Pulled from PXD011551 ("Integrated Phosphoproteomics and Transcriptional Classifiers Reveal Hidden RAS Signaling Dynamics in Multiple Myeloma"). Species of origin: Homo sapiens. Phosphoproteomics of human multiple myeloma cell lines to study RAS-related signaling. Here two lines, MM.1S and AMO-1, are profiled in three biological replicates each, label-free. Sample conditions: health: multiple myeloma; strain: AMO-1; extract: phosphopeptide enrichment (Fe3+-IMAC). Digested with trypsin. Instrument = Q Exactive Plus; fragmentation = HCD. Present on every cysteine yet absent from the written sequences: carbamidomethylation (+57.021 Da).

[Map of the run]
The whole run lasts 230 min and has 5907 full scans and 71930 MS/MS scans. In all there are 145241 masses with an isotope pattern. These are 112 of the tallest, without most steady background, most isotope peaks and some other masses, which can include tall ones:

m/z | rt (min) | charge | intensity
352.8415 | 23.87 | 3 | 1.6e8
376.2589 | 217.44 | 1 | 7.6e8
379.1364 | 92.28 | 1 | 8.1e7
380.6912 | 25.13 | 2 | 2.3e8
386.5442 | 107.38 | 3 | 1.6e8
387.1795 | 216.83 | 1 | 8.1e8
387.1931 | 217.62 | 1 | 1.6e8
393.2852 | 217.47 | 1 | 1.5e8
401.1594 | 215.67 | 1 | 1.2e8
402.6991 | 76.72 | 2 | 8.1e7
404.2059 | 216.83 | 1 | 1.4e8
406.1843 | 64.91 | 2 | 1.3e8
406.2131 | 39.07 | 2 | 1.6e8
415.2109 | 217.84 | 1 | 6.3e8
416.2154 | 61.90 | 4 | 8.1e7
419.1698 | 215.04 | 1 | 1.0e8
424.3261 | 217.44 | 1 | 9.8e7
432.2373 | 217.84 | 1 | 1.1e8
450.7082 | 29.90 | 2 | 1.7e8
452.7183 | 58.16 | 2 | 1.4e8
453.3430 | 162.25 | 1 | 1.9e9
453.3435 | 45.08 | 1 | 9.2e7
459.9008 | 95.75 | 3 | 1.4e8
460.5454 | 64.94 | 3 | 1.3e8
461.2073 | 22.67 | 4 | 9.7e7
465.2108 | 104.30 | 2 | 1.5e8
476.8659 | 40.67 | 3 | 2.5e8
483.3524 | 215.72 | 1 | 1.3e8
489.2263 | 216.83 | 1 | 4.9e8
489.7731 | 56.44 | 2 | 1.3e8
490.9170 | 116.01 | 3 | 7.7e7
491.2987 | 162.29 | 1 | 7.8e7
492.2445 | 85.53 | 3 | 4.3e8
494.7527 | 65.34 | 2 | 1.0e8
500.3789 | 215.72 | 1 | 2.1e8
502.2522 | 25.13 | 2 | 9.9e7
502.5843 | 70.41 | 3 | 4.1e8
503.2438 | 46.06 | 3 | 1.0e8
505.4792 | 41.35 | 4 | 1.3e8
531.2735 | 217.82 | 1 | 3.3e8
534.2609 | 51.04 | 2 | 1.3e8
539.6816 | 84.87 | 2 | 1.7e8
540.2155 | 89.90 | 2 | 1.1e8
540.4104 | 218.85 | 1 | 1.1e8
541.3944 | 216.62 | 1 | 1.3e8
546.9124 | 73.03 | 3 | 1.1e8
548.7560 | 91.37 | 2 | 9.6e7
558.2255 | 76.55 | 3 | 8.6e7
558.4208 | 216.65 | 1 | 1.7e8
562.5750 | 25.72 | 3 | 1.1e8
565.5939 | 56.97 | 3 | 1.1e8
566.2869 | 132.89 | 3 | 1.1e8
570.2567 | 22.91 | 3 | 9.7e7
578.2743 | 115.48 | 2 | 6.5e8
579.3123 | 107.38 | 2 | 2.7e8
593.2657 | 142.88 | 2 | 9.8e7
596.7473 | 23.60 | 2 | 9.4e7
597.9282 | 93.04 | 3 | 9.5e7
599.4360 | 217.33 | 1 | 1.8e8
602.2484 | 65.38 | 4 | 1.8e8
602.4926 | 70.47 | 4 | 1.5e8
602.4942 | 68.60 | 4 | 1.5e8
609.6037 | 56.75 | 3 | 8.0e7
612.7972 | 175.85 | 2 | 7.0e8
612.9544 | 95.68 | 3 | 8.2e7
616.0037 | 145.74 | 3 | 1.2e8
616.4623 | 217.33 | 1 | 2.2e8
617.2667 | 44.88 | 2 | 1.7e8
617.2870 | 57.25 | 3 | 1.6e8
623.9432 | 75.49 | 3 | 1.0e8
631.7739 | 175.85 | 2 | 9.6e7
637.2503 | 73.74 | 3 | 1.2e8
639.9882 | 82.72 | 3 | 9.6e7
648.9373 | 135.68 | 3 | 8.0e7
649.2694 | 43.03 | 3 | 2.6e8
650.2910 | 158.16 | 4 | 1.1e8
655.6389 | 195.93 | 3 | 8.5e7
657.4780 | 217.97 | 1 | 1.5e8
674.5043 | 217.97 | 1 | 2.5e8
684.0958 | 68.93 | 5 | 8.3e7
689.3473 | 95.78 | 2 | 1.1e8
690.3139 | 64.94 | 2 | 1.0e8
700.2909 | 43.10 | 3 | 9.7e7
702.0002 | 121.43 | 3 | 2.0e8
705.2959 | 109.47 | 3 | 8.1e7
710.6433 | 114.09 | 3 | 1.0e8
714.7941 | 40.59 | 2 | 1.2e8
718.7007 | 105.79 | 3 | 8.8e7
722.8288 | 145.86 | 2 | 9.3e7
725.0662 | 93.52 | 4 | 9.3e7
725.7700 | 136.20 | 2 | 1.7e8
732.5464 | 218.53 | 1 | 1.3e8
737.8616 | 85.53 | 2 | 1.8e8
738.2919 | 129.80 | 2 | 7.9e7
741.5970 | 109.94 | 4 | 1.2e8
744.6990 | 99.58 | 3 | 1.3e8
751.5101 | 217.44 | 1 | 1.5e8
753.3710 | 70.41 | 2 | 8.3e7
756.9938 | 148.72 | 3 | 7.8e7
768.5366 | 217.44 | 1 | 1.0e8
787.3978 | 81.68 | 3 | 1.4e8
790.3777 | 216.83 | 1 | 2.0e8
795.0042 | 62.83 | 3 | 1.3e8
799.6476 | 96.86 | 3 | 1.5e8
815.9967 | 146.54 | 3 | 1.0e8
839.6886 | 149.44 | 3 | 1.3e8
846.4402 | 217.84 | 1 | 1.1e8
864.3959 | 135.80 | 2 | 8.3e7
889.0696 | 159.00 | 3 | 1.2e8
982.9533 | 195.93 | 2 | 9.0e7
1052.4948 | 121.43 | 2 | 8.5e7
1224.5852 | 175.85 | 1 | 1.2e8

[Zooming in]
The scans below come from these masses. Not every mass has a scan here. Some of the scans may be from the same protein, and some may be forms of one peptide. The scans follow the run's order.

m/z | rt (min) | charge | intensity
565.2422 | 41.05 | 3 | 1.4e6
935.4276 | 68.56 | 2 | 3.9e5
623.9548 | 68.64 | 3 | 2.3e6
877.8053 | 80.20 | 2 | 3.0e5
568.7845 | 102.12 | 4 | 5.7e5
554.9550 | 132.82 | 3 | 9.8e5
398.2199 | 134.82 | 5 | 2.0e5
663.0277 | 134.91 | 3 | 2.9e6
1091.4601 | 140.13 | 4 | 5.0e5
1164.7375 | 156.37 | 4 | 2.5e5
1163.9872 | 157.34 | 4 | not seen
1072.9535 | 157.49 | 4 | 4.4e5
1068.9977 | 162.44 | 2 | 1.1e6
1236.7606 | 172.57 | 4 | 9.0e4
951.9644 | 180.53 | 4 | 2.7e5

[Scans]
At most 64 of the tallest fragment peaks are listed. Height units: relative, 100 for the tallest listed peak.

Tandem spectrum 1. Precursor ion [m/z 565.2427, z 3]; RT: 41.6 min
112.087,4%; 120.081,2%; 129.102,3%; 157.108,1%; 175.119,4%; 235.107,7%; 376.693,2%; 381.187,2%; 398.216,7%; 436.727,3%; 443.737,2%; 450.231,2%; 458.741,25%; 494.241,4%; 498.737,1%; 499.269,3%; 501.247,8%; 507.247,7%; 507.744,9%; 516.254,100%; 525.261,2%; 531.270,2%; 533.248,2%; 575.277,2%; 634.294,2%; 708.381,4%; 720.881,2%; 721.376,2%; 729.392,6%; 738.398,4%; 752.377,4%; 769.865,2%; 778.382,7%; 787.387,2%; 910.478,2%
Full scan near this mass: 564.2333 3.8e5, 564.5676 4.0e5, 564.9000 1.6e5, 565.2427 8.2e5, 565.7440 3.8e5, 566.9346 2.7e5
Candidate: not identified

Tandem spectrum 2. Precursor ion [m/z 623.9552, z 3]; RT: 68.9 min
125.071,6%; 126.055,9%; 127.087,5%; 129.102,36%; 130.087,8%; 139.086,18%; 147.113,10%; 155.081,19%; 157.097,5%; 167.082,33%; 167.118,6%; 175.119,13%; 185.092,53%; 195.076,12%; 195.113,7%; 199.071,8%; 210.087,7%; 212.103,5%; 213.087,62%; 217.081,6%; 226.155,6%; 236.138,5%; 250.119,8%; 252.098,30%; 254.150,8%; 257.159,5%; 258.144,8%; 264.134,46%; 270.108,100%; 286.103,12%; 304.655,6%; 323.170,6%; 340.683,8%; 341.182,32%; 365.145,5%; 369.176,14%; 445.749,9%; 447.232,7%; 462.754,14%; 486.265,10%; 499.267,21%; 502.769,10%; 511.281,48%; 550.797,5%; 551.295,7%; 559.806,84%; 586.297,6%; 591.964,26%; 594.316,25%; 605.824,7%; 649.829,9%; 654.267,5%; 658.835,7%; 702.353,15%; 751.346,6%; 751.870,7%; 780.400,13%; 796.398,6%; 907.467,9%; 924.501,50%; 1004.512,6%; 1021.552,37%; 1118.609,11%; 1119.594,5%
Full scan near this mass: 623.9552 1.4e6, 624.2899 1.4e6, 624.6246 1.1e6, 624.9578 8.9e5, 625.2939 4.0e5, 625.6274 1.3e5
Candidate: DPGVSES[+79.9663]PPPGRQPNQK
Assignment confidence: very high
Annotated peaks: 127.09 = internal PG-CO | 129.10 = y1-H2O | 130.09 = y1-NH3 | 147.11 = y1 | 155.08 = internal PG | 157.10 = internal GV | 185.09 = a2 | 195.08 = b2-H2O | 195.11 = y3++ | 199.07 = internal SE-H2O | 212.10 = internal PN | 213.09 = b2 | 217.08 = internal SE | 252.10 = b3-H2O | 254.15 = internal PGV | 257.16 = y2-H2O | 258.14 = y2-NH3 | 270.11 = b3 | 341.18 = a4 | 369.18 = b4 | 462.75 = y8++ | 486.27 = y4 | 502.77 = y9-NH3++ | 511.28 = y9++ | 551.30 = y10-NH3++ | 559.81 = y10++ | 594.32 = y11-H3PO4++ | 654.27 = b7-H3PO4 | 658.84 = y12-H3PO4++ | 702.35 = y13-H3PO4++ | 751.35 = y13++ | 780.40 = y15-H3PO4++ | 907.47 = y8-NH3 | 924.50 = y8 | 1021.55 = y9 | 1118.61 = y10

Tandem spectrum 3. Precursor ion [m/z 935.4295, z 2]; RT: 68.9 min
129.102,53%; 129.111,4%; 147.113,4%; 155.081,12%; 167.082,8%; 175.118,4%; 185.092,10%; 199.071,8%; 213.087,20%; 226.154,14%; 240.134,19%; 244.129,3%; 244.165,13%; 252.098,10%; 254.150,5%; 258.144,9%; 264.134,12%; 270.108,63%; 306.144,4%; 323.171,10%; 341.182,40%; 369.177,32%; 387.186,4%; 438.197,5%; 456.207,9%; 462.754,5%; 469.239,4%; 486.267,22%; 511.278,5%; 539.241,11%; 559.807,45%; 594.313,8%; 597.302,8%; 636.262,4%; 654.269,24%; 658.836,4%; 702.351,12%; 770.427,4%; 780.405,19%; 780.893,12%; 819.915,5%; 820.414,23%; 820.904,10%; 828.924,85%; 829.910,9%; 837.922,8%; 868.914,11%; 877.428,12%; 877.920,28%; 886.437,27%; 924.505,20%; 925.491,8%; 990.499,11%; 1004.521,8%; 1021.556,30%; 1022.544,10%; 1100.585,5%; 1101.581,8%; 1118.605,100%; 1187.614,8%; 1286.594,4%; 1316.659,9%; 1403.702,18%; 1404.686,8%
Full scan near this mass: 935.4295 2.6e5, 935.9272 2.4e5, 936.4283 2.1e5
Same neutral mass as scan 2, in a different charge state and at about the same time. The peaks in common include that scan's y1, y4, y8, y8++, y9, y9++, y10 and y10++.
Candidate: DPGVSES[+79.9663]PPPGRQPNQK
Assignment confidence: very high
Annotated peaks: 129.10 = y1-H2O | 147.11 = y1 | 155.08 = internal PG | 185.09 = a2 | 213.09 = b2 | 244.13 = internal GVS | 252.10 = b3-H2O | 254.15 = internal PGV | 258.14 = y2-NH3 | 270.11 = b3 | 341.18 = a4 | 369.18 = b4 | 438.20 = b5-H2O | 456.21 = b5 | 462.75 = y8++ | 469.24 = y4-NH3 | 486.27 = y4 | 511.28 = y9++ | 559.81 = y10++ | 594.31 = y11-H3PO4++ | 597.30 = y5-NH3 | 654.27 = b7-H3PO4 | 658.84 = y12-H3PO4++ | 702.35 = y13-H3PO4++ | 770.43 = y6 | 780.41 = y15-H3PO4++ | 828.92 = y16-H3PO4++ | 868.91 = y16-H2O++ | 877.92 = y16++ | 886.44 = precursor-H3PO4++ | 924.51 = y8 | 1004.52 = y9-NH3 | 1021.56 = y9 | 1101.58 = y10-NH3 | 1118.61 = y10 | 1316.66 = y12-H3PO4 | 1403.70 = y13-H3PO4

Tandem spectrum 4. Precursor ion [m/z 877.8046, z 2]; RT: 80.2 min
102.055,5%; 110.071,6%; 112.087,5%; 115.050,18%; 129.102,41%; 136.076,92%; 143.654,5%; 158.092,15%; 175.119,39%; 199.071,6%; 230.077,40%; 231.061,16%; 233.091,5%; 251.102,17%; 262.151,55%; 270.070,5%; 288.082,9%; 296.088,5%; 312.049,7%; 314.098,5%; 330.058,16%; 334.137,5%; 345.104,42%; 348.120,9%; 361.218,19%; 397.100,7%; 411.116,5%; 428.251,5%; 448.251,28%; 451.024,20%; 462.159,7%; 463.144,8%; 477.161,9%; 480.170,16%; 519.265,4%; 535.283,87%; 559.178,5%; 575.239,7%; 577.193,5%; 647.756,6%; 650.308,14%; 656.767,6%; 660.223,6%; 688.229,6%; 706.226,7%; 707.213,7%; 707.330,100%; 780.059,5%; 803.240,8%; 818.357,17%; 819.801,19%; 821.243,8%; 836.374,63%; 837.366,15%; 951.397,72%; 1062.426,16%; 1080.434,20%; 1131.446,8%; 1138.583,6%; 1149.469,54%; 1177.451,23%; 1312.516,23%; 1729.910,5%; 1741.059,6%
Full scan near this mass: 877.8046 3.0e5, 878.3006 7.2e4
Candidate: GGDDYS[+79.9663]EDEGDSSVSR
Assignment confidence: very high
Annotated peaks: 102.06 = imm. E | 112.09 = imm. R-NH3 | 115.05 = b2 | 136.08 = imm. Y | 158.09 = y1-NH3 | 175.12 = y1 | 230.08 = b3 | 231.06 = internal DD | 262.15 = y2 | 288.08 = internal GDD | 345.10 = b4 | 361.22 = y3 | 448.25 = y4 | 535.28 = y5 | 575.24 = y11-H3PO4++ | 577.19 = b6-H3PO4 | 650.31 = y6 | 656.77 = y12-H3PO4++ | 706.23 = b7-H3PO4 | 707.33 = y7 | 818.36 = y8-H2O | 836.37 = y8 | 951.40 = y9 | 1062.43 = y10-H2O | 1080.43 = y10 | 1149.47 = y11-H3PO4 | 1312.52 = y12-H3PO4

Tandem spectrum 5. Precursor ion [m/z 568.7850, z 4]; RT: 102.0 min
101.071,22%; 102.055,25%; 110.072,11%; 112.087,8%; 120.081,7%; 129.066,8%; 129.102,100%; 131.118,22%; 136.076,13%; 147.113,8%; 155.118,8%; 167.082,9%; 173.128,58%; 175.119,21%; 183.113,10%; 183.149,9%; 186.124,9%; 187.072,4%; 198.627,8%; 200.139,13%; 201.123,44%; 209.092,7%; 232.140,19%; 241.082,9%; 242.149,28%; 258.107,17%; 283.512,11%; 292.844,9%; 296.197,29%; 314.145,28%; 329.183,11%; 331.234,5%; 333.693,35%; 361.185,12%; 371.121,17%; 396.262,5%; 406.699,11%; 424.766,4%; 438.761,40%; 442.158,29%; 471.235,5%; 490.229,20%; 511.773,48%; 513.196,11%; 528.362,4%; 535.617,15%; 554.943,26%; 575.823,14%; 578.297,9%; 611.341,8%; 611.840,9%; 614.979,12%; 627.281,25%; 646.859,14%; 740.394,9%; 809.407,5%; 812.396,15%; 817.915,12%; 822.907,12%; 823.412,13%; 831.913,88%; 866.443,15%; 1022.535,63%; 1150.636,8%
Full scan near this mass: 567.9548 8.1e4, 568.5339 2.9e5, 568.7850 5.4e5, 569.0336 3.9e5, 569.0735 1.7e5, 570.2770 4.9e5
Candidate: LSLQPS[+79.9663]SGEAAKPLGKHEEGR isolated at M+1
Assignment confidence: low
Lower-ranked matches: LSLQPSS[+79.9663]GEAAKPLGKHEEGR isolated at M+1, low
Positional isomers that this scan does not fully resolve.
Annotated peaks, assuming the first: 101.07 = imm. Q | 102.06 = imm. E | 110.07 = imm. H | 112.09 = imm. R-NH3 | 173.13 = a2 | 175.12 = y1 | 183.11 = b2-H2O | 186.12 = internal GK | 187.07 = internal GE | 200.14 = internal AK | 201.12 = b2 | 232.14 = y2 | 242.15 = internal LQ | 258.11 = internal GEA | 296.20 = b3-H2O | 314.15 = y5++ | 329.18 = internal SLQ | 361.19 = y3 | 396.26 = internal KPLG | 406.70 = y7++ | 490.23 = y4 | 511.77 = y9++ | 575.82 = y10++ | 611.34 = y11++ | 611.84 = y11++ 13C | 627.28 = y5 | 646.86 = y12++ | 812.40 = y7 | 817.92 = y16-H3PO4++ | 822.91 = b16++ | 823.41 = b16++ 13C | 866.44 = y17-H3PO4++ | 1022.54 = y9 | 1150.64 = y10

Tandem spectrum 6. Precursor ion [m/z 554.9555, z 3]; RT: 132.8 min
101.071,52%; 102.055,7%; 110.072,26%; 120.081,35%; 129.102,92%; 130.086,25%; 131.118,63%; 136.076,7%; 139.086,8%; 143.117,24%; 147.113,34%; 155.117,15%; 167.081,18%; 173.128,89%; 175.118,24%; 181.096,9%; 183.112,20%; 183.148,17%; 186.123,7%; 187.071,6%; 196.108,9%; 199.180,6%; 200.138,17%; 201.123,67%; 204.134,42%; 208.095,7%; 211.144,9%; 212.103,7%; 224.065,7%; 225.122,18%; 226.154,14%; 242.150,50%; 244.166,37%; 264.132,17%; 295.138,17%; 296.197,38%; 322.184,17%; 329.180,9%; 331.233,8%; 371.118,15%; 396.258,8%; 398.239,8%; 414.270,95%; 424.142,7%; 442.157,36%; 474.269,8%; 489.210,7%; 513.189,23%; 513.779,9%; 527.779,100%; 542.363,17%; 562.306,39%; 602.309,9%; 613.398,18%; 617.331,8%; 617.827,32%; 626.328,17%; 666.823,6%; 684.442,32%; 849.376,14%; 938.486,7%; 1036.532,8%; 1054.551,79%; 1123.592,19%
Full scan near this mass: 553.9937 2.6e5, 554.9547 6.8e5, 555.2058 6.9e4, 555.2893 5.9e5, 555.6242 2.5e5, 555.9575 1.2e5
Candidate: LSLQPS[+79.9663]SGEAAKPLGK
Assignment confidence: low
Lower-ranked matches: LSLQPSS[+79.9663]GEAAKPLGK, very low
Positional isomers that this scan does not fully resolve.
Annotated peaks, assuming the first: 101.07 = imm. Q | 102.06 = imm. E | 129.10 = y1-H2O | 130.09 = y1-NH3 | 147.11 = y1 | 173.13 = a2 | 183.11 = b2-H2O | 186.12 = y2-H2O | 201.12 = b2 | 204.13 = y2 | 296.20 = b3-H2O | 329.18 = internal SLQ | 396.26 = y4-H2O | 398.24 = y8-H2O++ | 414.27 = y4 | 513.78 = y11-H3PO4++ | 542.36 = y5 | 562.31 = y12-H3PO4++ | 613.40 = y6 | 684.44 = y7

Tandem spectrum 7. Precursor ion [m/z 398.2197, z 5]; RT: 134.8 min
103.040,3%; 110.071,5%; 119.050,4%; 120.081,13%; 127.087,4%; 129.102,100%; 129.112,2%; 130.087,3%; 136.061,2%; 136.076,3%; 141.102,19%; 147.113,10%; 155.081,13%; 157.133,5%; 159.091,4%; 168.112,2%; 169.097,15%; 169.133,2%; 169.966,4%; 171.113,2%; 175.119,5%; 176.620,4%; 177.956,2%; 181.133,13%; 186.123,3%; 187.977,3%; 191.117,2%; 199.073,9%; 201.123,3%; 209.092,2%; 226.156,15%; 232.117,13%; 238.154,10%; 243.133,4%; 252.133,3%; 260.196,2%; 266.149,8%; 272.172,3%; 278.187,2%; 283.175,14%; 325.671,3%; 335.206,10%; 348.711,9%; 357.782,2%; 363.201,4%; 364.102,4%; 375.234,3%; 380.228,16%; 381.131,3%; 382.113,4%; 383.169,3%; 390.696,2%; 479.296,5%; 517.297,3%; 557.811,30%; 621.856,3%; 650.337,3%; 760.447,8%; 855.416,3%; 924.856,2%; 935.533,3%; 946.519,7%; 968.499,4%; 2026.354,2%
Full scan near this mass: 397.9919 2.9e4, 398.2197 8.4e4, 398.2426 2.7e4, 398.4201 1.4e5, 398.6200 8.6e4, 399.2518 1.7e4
Candidate: KGPPVAPKPAWFRQS[+79.9663]LK
Assignment confidence: very high
Annotated peaks: 120.08 = imm. F | 129.10 = y1-H2O | 129.11 = imm. R | 130.09 = y1-NH3 | 147.11 = y1 | 159.09 = imm. W | 168.11 = b2-H2O | 169.10 = b2-NH3 | 186.12 = b2 | 252.13 = internal GPP | 260.20 = y2 | 266.15 = b3-NH3 | 283.18 = b3 | 363.20 = b4-NH3 | 380.23 = b4 | 479.30 = b5 | 557.81 = y9-H3PO4++ | 621.86 = y10-H3PO4++ | 760.45 = y6-H3PO4 | 946.52 = y7-H3PO4

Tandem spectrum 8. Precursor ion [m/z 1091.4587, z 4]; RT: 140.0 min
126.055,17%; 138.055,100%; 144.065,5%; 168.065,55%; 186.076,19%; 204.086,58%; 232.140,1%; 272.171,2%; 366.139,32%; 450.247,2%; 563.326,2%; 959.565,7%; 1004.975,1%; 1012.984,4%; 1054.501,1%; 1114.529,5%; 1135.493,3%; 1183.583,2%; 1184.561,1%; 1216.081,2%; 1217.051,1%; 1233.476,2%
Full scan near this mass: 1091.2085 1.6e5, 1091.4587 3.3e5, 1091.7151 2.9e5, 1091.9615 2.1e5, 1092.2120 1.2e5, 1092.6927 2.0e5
Candidate: SSCGKENTSDPSLVIAFGR carrying about 2337 Da of N-glycan of unsettled composition, taking the precursor as the M+1 isotope peak
Assignment confidence: high
Annotated peaks: 138.06 = HexNAc fragment | 144.07 = HexNAc fragment | 168.07 = HexNAc-2H2O | 186.08 = HexNAc-H2O | 204.09 = HexNAc | 232.14 = y2 | 366.14 = HexHexNAc | 450.25 = y4 | 563.33 = y5 | 959.57 = y9 | 1012.98 = Y0++ | 1114.53 = Y1++ | 1216.08 = Y2++ | 1233.48 = b12-NH3

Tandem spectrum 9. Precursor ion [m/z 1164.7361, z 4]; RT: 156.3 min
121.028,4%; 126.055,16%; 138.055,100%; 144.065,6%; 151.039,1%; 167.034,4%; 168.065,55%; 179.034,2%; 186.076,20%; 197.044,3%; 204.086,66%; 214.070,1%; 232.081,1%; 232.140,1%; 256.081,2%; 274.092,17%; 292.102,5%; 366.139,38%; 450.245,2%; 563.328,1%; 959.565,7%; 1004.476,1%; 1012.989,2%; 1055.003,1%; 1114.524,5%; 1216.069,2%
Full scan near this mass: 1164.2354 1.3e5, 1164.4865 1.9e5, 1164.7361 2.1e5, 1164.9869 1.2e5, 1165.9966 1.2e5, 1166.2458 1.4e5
Candidate: SSCGKENTSDPSLVIAFGR with an N-glycan of about 2629 Da, composition not settled, taking the precursor as the M+2 isotope peak
Assignment confidence: high
Annotated peaks: 138.06 = HexNAc fragment | 144.07 = HexNAc fragment | 168.07 = HexNAc-2H2O | 186.08 = HexNAc-H2O | 204.09 = HexNAc | 232.14 = y2 | 366.14 = HexHexNAc | 450.25 = y4 | 563.33 = y5 | 959.57 = y9 | 1012.99 = Y0++ | 1114.52 = Y1++ | 1216.07 = Y2++

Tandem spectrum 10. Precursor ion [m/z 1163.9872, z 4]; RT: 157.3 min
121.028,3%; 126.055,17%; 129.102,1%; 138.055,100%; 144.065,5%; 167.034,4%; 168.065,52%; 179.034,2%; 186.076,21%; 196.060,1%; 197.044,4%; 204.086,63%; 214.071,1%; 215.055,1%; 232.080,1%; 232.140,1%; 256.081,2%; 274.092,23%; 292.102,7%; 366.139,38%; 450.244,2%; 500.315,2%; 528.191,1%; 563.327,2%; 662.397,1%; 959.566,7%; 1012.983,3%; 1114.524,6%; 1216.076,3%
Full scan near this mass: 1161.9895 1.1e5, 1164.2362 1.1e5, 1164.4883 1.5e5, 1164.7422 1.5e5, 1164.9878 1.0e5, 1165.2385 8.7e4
Candidate: SSCGKENTSDPSLVIAFGR, glycosylated (about 2628 Da of glycan, composition uncertain)
Assignment confidence: high
Annotated peaks: 138.06 = HexNAc fragment | 144.07 = HexNAc fragment | 168.07 = HexNAc-2H2O | 186.08 = HexNAc-H2O | 204.09 = HexNAc | 232.14 = y2 | 274.09 = NeuAc-H2O | 292.10 = NeuAc | 366.14 = HexHexNAc | 450.24 = y4 | 528.19 = Hex2HexNAc | 563.33 = y5 | 662.40 = y6 | 959.57 = y9 | 1012.98 = Y0++ | 1114.52 = Y1++ | 1216.08 = Y2++

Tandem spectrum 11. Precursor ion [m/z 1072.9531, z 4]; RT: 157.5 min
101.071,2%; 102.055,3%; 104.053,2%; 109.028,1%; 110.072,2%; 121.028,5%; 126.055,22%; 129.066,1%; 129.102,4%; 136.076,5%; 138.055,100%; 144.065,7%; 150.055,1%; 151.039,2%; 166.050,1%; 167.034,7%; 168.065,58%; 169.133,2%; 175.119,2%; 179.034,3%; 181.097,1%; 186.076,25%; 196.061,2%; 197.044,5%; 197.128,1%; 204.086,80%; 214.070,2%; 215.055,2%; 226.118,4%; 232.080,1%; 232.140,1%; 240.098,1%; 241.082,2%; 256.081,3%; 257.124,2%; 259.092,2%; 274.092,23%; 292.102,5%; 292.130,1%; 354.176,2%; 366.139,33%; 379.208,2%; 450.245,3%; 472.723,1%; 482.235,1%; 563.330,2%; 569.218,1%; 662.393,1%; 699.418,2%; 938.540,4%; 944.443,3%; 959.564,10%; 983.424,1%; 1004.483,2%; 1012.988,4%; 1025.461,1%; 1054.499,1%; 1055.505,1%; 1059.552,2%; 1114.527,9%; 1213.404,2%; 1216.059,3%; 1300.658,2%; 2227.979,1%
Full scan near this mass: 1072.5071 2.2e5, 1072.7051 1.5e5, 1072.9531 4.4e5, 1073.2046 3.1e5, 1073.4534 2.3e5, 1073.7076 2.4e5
Candidate: SSCGKENTSDPSLVIAFGR, glycosylated (about 2264 Da of glycan, composition uncertain)
Assignment confidence: high
Annotated peaks: 102.06 = imm. E | 138.06 = HexNAc fragment | 144.07 = HexNAc fragment | 168.07 = HexNAc-2H2O | 175.12 = y1 | 186.08 = HexNAc-H2O | 204.09 = HexNAc | 232.14 = y2 | 366.14 = HexHexNAc | 379.21 = y3 | 450.25 = y4 | 563.33 = y5 | 662.39 = y6 | 959.56 = y9 | 1012.99 = Y0++ | 1114.53 = Y1++ | 1216.06 = Y2++

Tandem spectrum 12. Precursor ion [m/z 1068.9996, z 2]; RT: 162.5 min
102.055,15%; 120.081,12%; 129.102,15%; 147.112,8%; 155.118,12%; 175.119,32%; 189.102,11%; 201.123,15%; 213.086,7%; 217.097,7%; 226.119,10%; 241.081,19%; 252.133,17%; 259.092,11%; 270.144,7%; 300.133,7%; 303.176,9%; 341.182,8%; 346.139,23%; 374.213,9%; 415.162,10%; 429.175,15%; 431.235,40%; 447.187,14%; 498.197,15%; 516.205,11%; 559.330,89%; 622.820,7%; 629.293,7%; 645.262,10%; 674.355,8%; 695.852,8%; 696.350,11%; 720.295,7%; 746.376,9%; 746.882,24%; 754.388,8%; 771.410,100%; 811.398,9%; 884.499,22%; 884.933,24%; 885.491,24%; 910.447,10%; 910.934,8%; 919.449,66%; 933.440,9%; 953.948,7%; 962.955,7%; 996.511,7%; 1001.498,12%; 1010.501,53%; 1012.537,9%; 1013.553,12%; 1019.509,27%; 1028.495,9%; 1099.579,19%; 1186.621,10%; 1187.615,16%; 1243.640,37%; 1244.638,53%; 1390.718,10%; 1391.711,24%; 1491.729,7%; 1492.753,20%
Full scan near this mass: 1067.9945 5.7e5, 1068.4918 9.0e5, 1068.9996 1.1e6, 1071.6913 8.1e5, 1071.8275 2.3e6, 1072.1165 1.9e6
Candidate: ISS[+79.9663]FETFGSSQLPDKGAQR isolated at M+2
Assignment confidence: moderate
Lower-ranked matches: ISS[+79.9663]FETFGSSQ[+0.9840]LPDKGAQR isolated at M+1, very low
The extra dalton could be deamidation or an isotope peak.
Annotated peaks, assuming the first: 102.06 = imm. E | 120.08 = imm. F | 175.12 = y1 | 201.12 = b2 | 270.14 = b3-H3PO4 | 303.18 = y2 | 341.18 = internal PDK | 374.21 = y3 | 431.24 = y4 | 559.33 = y5 | 674.36 = y6 | 695.85 = y13++ | 696.35 = y13++ 13C | 746.38 = y14++ | 746.88 = y14++ 13C | 754.39 = y7-NH3 | 771.41 = y7 | 884.50 = y8 | 1012.54 = y9 | 1099.58 = y10 | 1186.62 = y11 | 1187.62 = y11 13C | 1243.64 = y12 | 1244.64 = y12 13C | 1390.72 = y13 | 1391.71 = y13 13C | 1491.73 = y14

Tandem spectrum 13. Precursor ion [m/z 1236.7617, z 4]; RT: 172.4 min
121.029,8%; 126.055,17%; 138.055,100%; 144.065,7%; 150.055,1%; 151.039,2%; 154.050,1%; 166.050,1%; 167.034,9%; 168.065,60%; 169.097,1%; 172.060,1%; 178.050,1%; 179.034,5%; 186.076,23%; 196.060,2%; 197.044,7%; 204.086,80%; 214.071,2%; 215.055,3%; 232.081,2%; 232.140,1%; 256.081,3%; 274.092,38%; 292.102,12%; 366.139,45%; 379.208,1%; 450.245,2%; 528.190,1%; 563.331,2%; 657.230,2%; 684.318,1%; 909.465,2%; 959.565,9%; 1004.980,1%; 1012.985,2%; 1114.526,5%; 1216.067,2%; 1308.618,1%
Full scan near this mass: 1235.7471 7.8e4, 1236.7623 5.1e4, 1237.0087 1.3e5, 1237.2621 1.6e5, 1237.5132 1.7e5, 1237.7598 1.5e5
Candidate: SSCGKENTSDPSLVIAFGR, glycosylated (about 2919 Da of glycan, composition uncertain)
Assignment confidence: high
Annotated peaks: 138.06 = HexNAc fragment | 144.07 = HexNAc fragment | 168.07 = HexNAc-2H2O | 186.08 = HexNAc-H2O | 204.09 = HexNAc | 232.14 = y2 | 274.09 = NeuAc-H2O | 292.10 = NeuAc | 366.14 = HexHexNAc | 379.21 = y3 | 450.25 = y4 | 528.19 = Hex2HexNAc | 563.33 = y5 | 657.23 = HexHexNAcNeuAc | 959.57 = y9 | 1012.99 = Y0++ | 1114.53 = Y1++ | 1216.07 = Y2++

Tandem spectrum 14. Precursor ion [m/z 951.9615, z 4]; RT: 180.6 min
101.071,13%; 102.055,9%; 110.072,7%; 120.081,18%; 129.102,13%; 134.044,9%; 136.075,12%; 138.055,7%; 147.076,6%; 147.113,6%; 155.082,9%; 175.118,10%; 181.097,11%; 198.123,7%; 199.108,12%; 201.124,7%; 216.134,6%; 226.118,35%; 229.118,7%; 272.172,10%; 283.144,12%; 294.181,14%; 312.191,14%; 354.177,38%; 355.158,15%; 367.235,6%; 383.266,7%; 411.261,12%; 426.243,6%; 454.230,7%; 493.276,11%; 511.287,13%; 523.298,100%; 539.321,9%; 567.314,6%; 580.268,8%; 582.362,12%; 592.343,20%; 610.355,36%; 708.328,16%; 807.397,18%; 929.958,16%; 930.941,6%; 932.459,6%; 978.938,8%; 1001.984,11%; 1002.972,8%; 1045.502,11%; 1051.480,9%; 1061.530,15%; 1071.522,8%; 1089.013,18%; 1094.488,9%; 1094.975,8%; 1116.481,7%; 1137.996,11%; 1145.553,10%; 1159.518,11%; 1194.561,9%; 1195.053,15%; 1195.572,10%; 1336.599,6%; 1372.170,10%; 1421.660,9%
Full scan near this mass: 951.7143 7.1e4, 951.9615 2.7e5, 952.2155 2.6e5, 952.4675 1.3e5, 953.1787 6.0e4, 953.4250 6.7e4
Candidate: GAAPTLVPQQPEQVLSSGSPAASEARDPGVS[+79.9663]ESPPPGR isolated at M+1
Assignment confidence: low
Lower-ranked matches: GAAPTLVPQQPEQVLSSGSPAASEARDPGVSES[+79.9663]PPPGR isolated at M+1, low
Positional isomers that this scan does not fully resolve.
Annotated peaks, assuming the first: 101.07 = a2 | 102.06 = imm. E | 155.08 = internal PG | 175.12 = y1 | 181.10 = internal PT-H2O | 198.12 = internal PQ-CO | 199.11 = internal PT | 201.12 = internal LS | 226.12 = internal PQ | 294.18 = internal PTL-H2O | 312.19 = internal PTL | 354.18 = internal PQQ | 411.26 = internal PTLV | 426.24 = y4 | 454.23 = y9-H3PO4++ | 493.28 = b6-H2O | 511.29 = b6 | 523.30 = y5 | 567.31 = internal PEQVL | 580.27 = y11++ | 582.36 = a7 | 592.34 = b7-H2O | 610.36 = b7 | 708.33 = internal PQQPEQ | 929.96 = y19-H3PO4++ | 978.94 = y19++ | 1001.98 = y21-H3PO4++ | 1045.50 = y22-H3PO4++ | 1061.53 = y11-H3PO4 | 1089.01 = y23-H3PO4++ | 1094.49 = y22++ | 1138.00 = y23++ | 1145.55 = y24-H3PO4++ | 1159.52 = y11 | 1194.56 = y24++ | 1195.05 = y24++ 13C | 1372.17 = y28-H3PO4++

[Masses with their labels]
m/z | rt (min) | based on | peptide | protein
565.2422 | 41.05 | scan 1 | no label | -
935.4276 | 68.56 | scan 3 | DPGVSES[+79.9663]PPPGRQPNQK | IL16
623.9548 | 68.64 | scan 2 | DPGVSES[+79.9663]PPPGRQPNQK | IL16
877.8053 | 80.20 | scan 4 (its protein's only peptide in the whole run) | GGDDYS[+79.9663]EDEGDSSVSR | HAUS7 (rests on one peptide)
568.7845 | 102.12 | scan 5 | LSLQPS[+79.9663]SGEAAKPLGKHEEGR isolated at M+1 (site uncertain) | IL16
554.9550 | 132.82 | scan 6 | LSLQPS[+79.9663]SGEAAKPLGK (site uncertain) | IL16
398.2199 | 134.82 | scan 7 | KGPPVAPKPAWFRQS[+79.9663]LK | IL16
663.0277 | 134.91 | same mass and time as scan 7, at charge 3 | KGPPVAPKPAWFRQS[+79.9663]LK | IL16
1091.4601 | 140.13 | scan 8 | SSCGKENTSDPSLVIAFGR with an N-glycan of about 2337 Da, composition not settled, taking the precursor as the M+1 isotope peak | LAMP1
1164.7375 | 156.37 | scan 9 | SSCGKENTSDPSLVIAFGR carrying about 2629 Da of N-glycan of unsettled composition, taking the precursor as the M+2 isotope peak | LAMP1
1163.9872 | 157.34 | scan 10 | SSCGKENTSDPSLVIAFGR carrying about 2628 Da of N-glycan of unsettled composition | LAMP1
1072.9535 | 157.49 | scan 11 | SSCGKENTSDPSLVIAFGR plus an N-glycan near 2264 Da; its composition is open | LAMP1
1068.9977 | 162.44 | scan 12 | ISS[+79.9663]FETFGSSQLPDKGAQR isolated at M+2 (uncertain) | IL16
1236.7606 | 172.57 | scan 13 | SSCGKENTSDPSLVIAFGR with an N-glycan of about 2919 Da, composition not settled | LAMP1
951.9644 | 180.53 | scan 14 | GAAPTLVPQQPEQVLSSGSPAASEARDPGVS[+79.9663]ESPPPGR isolated at M+1 (site uncertain) | IL16

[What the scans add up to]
- Scans 2, 3, 5, 6, 7, 12 and 14: 6 peptides of Pro-interleukin-16 (IL16, Q14005). These scans cover residues 781-797, 843-882 and 890-932 of its 1332 residues.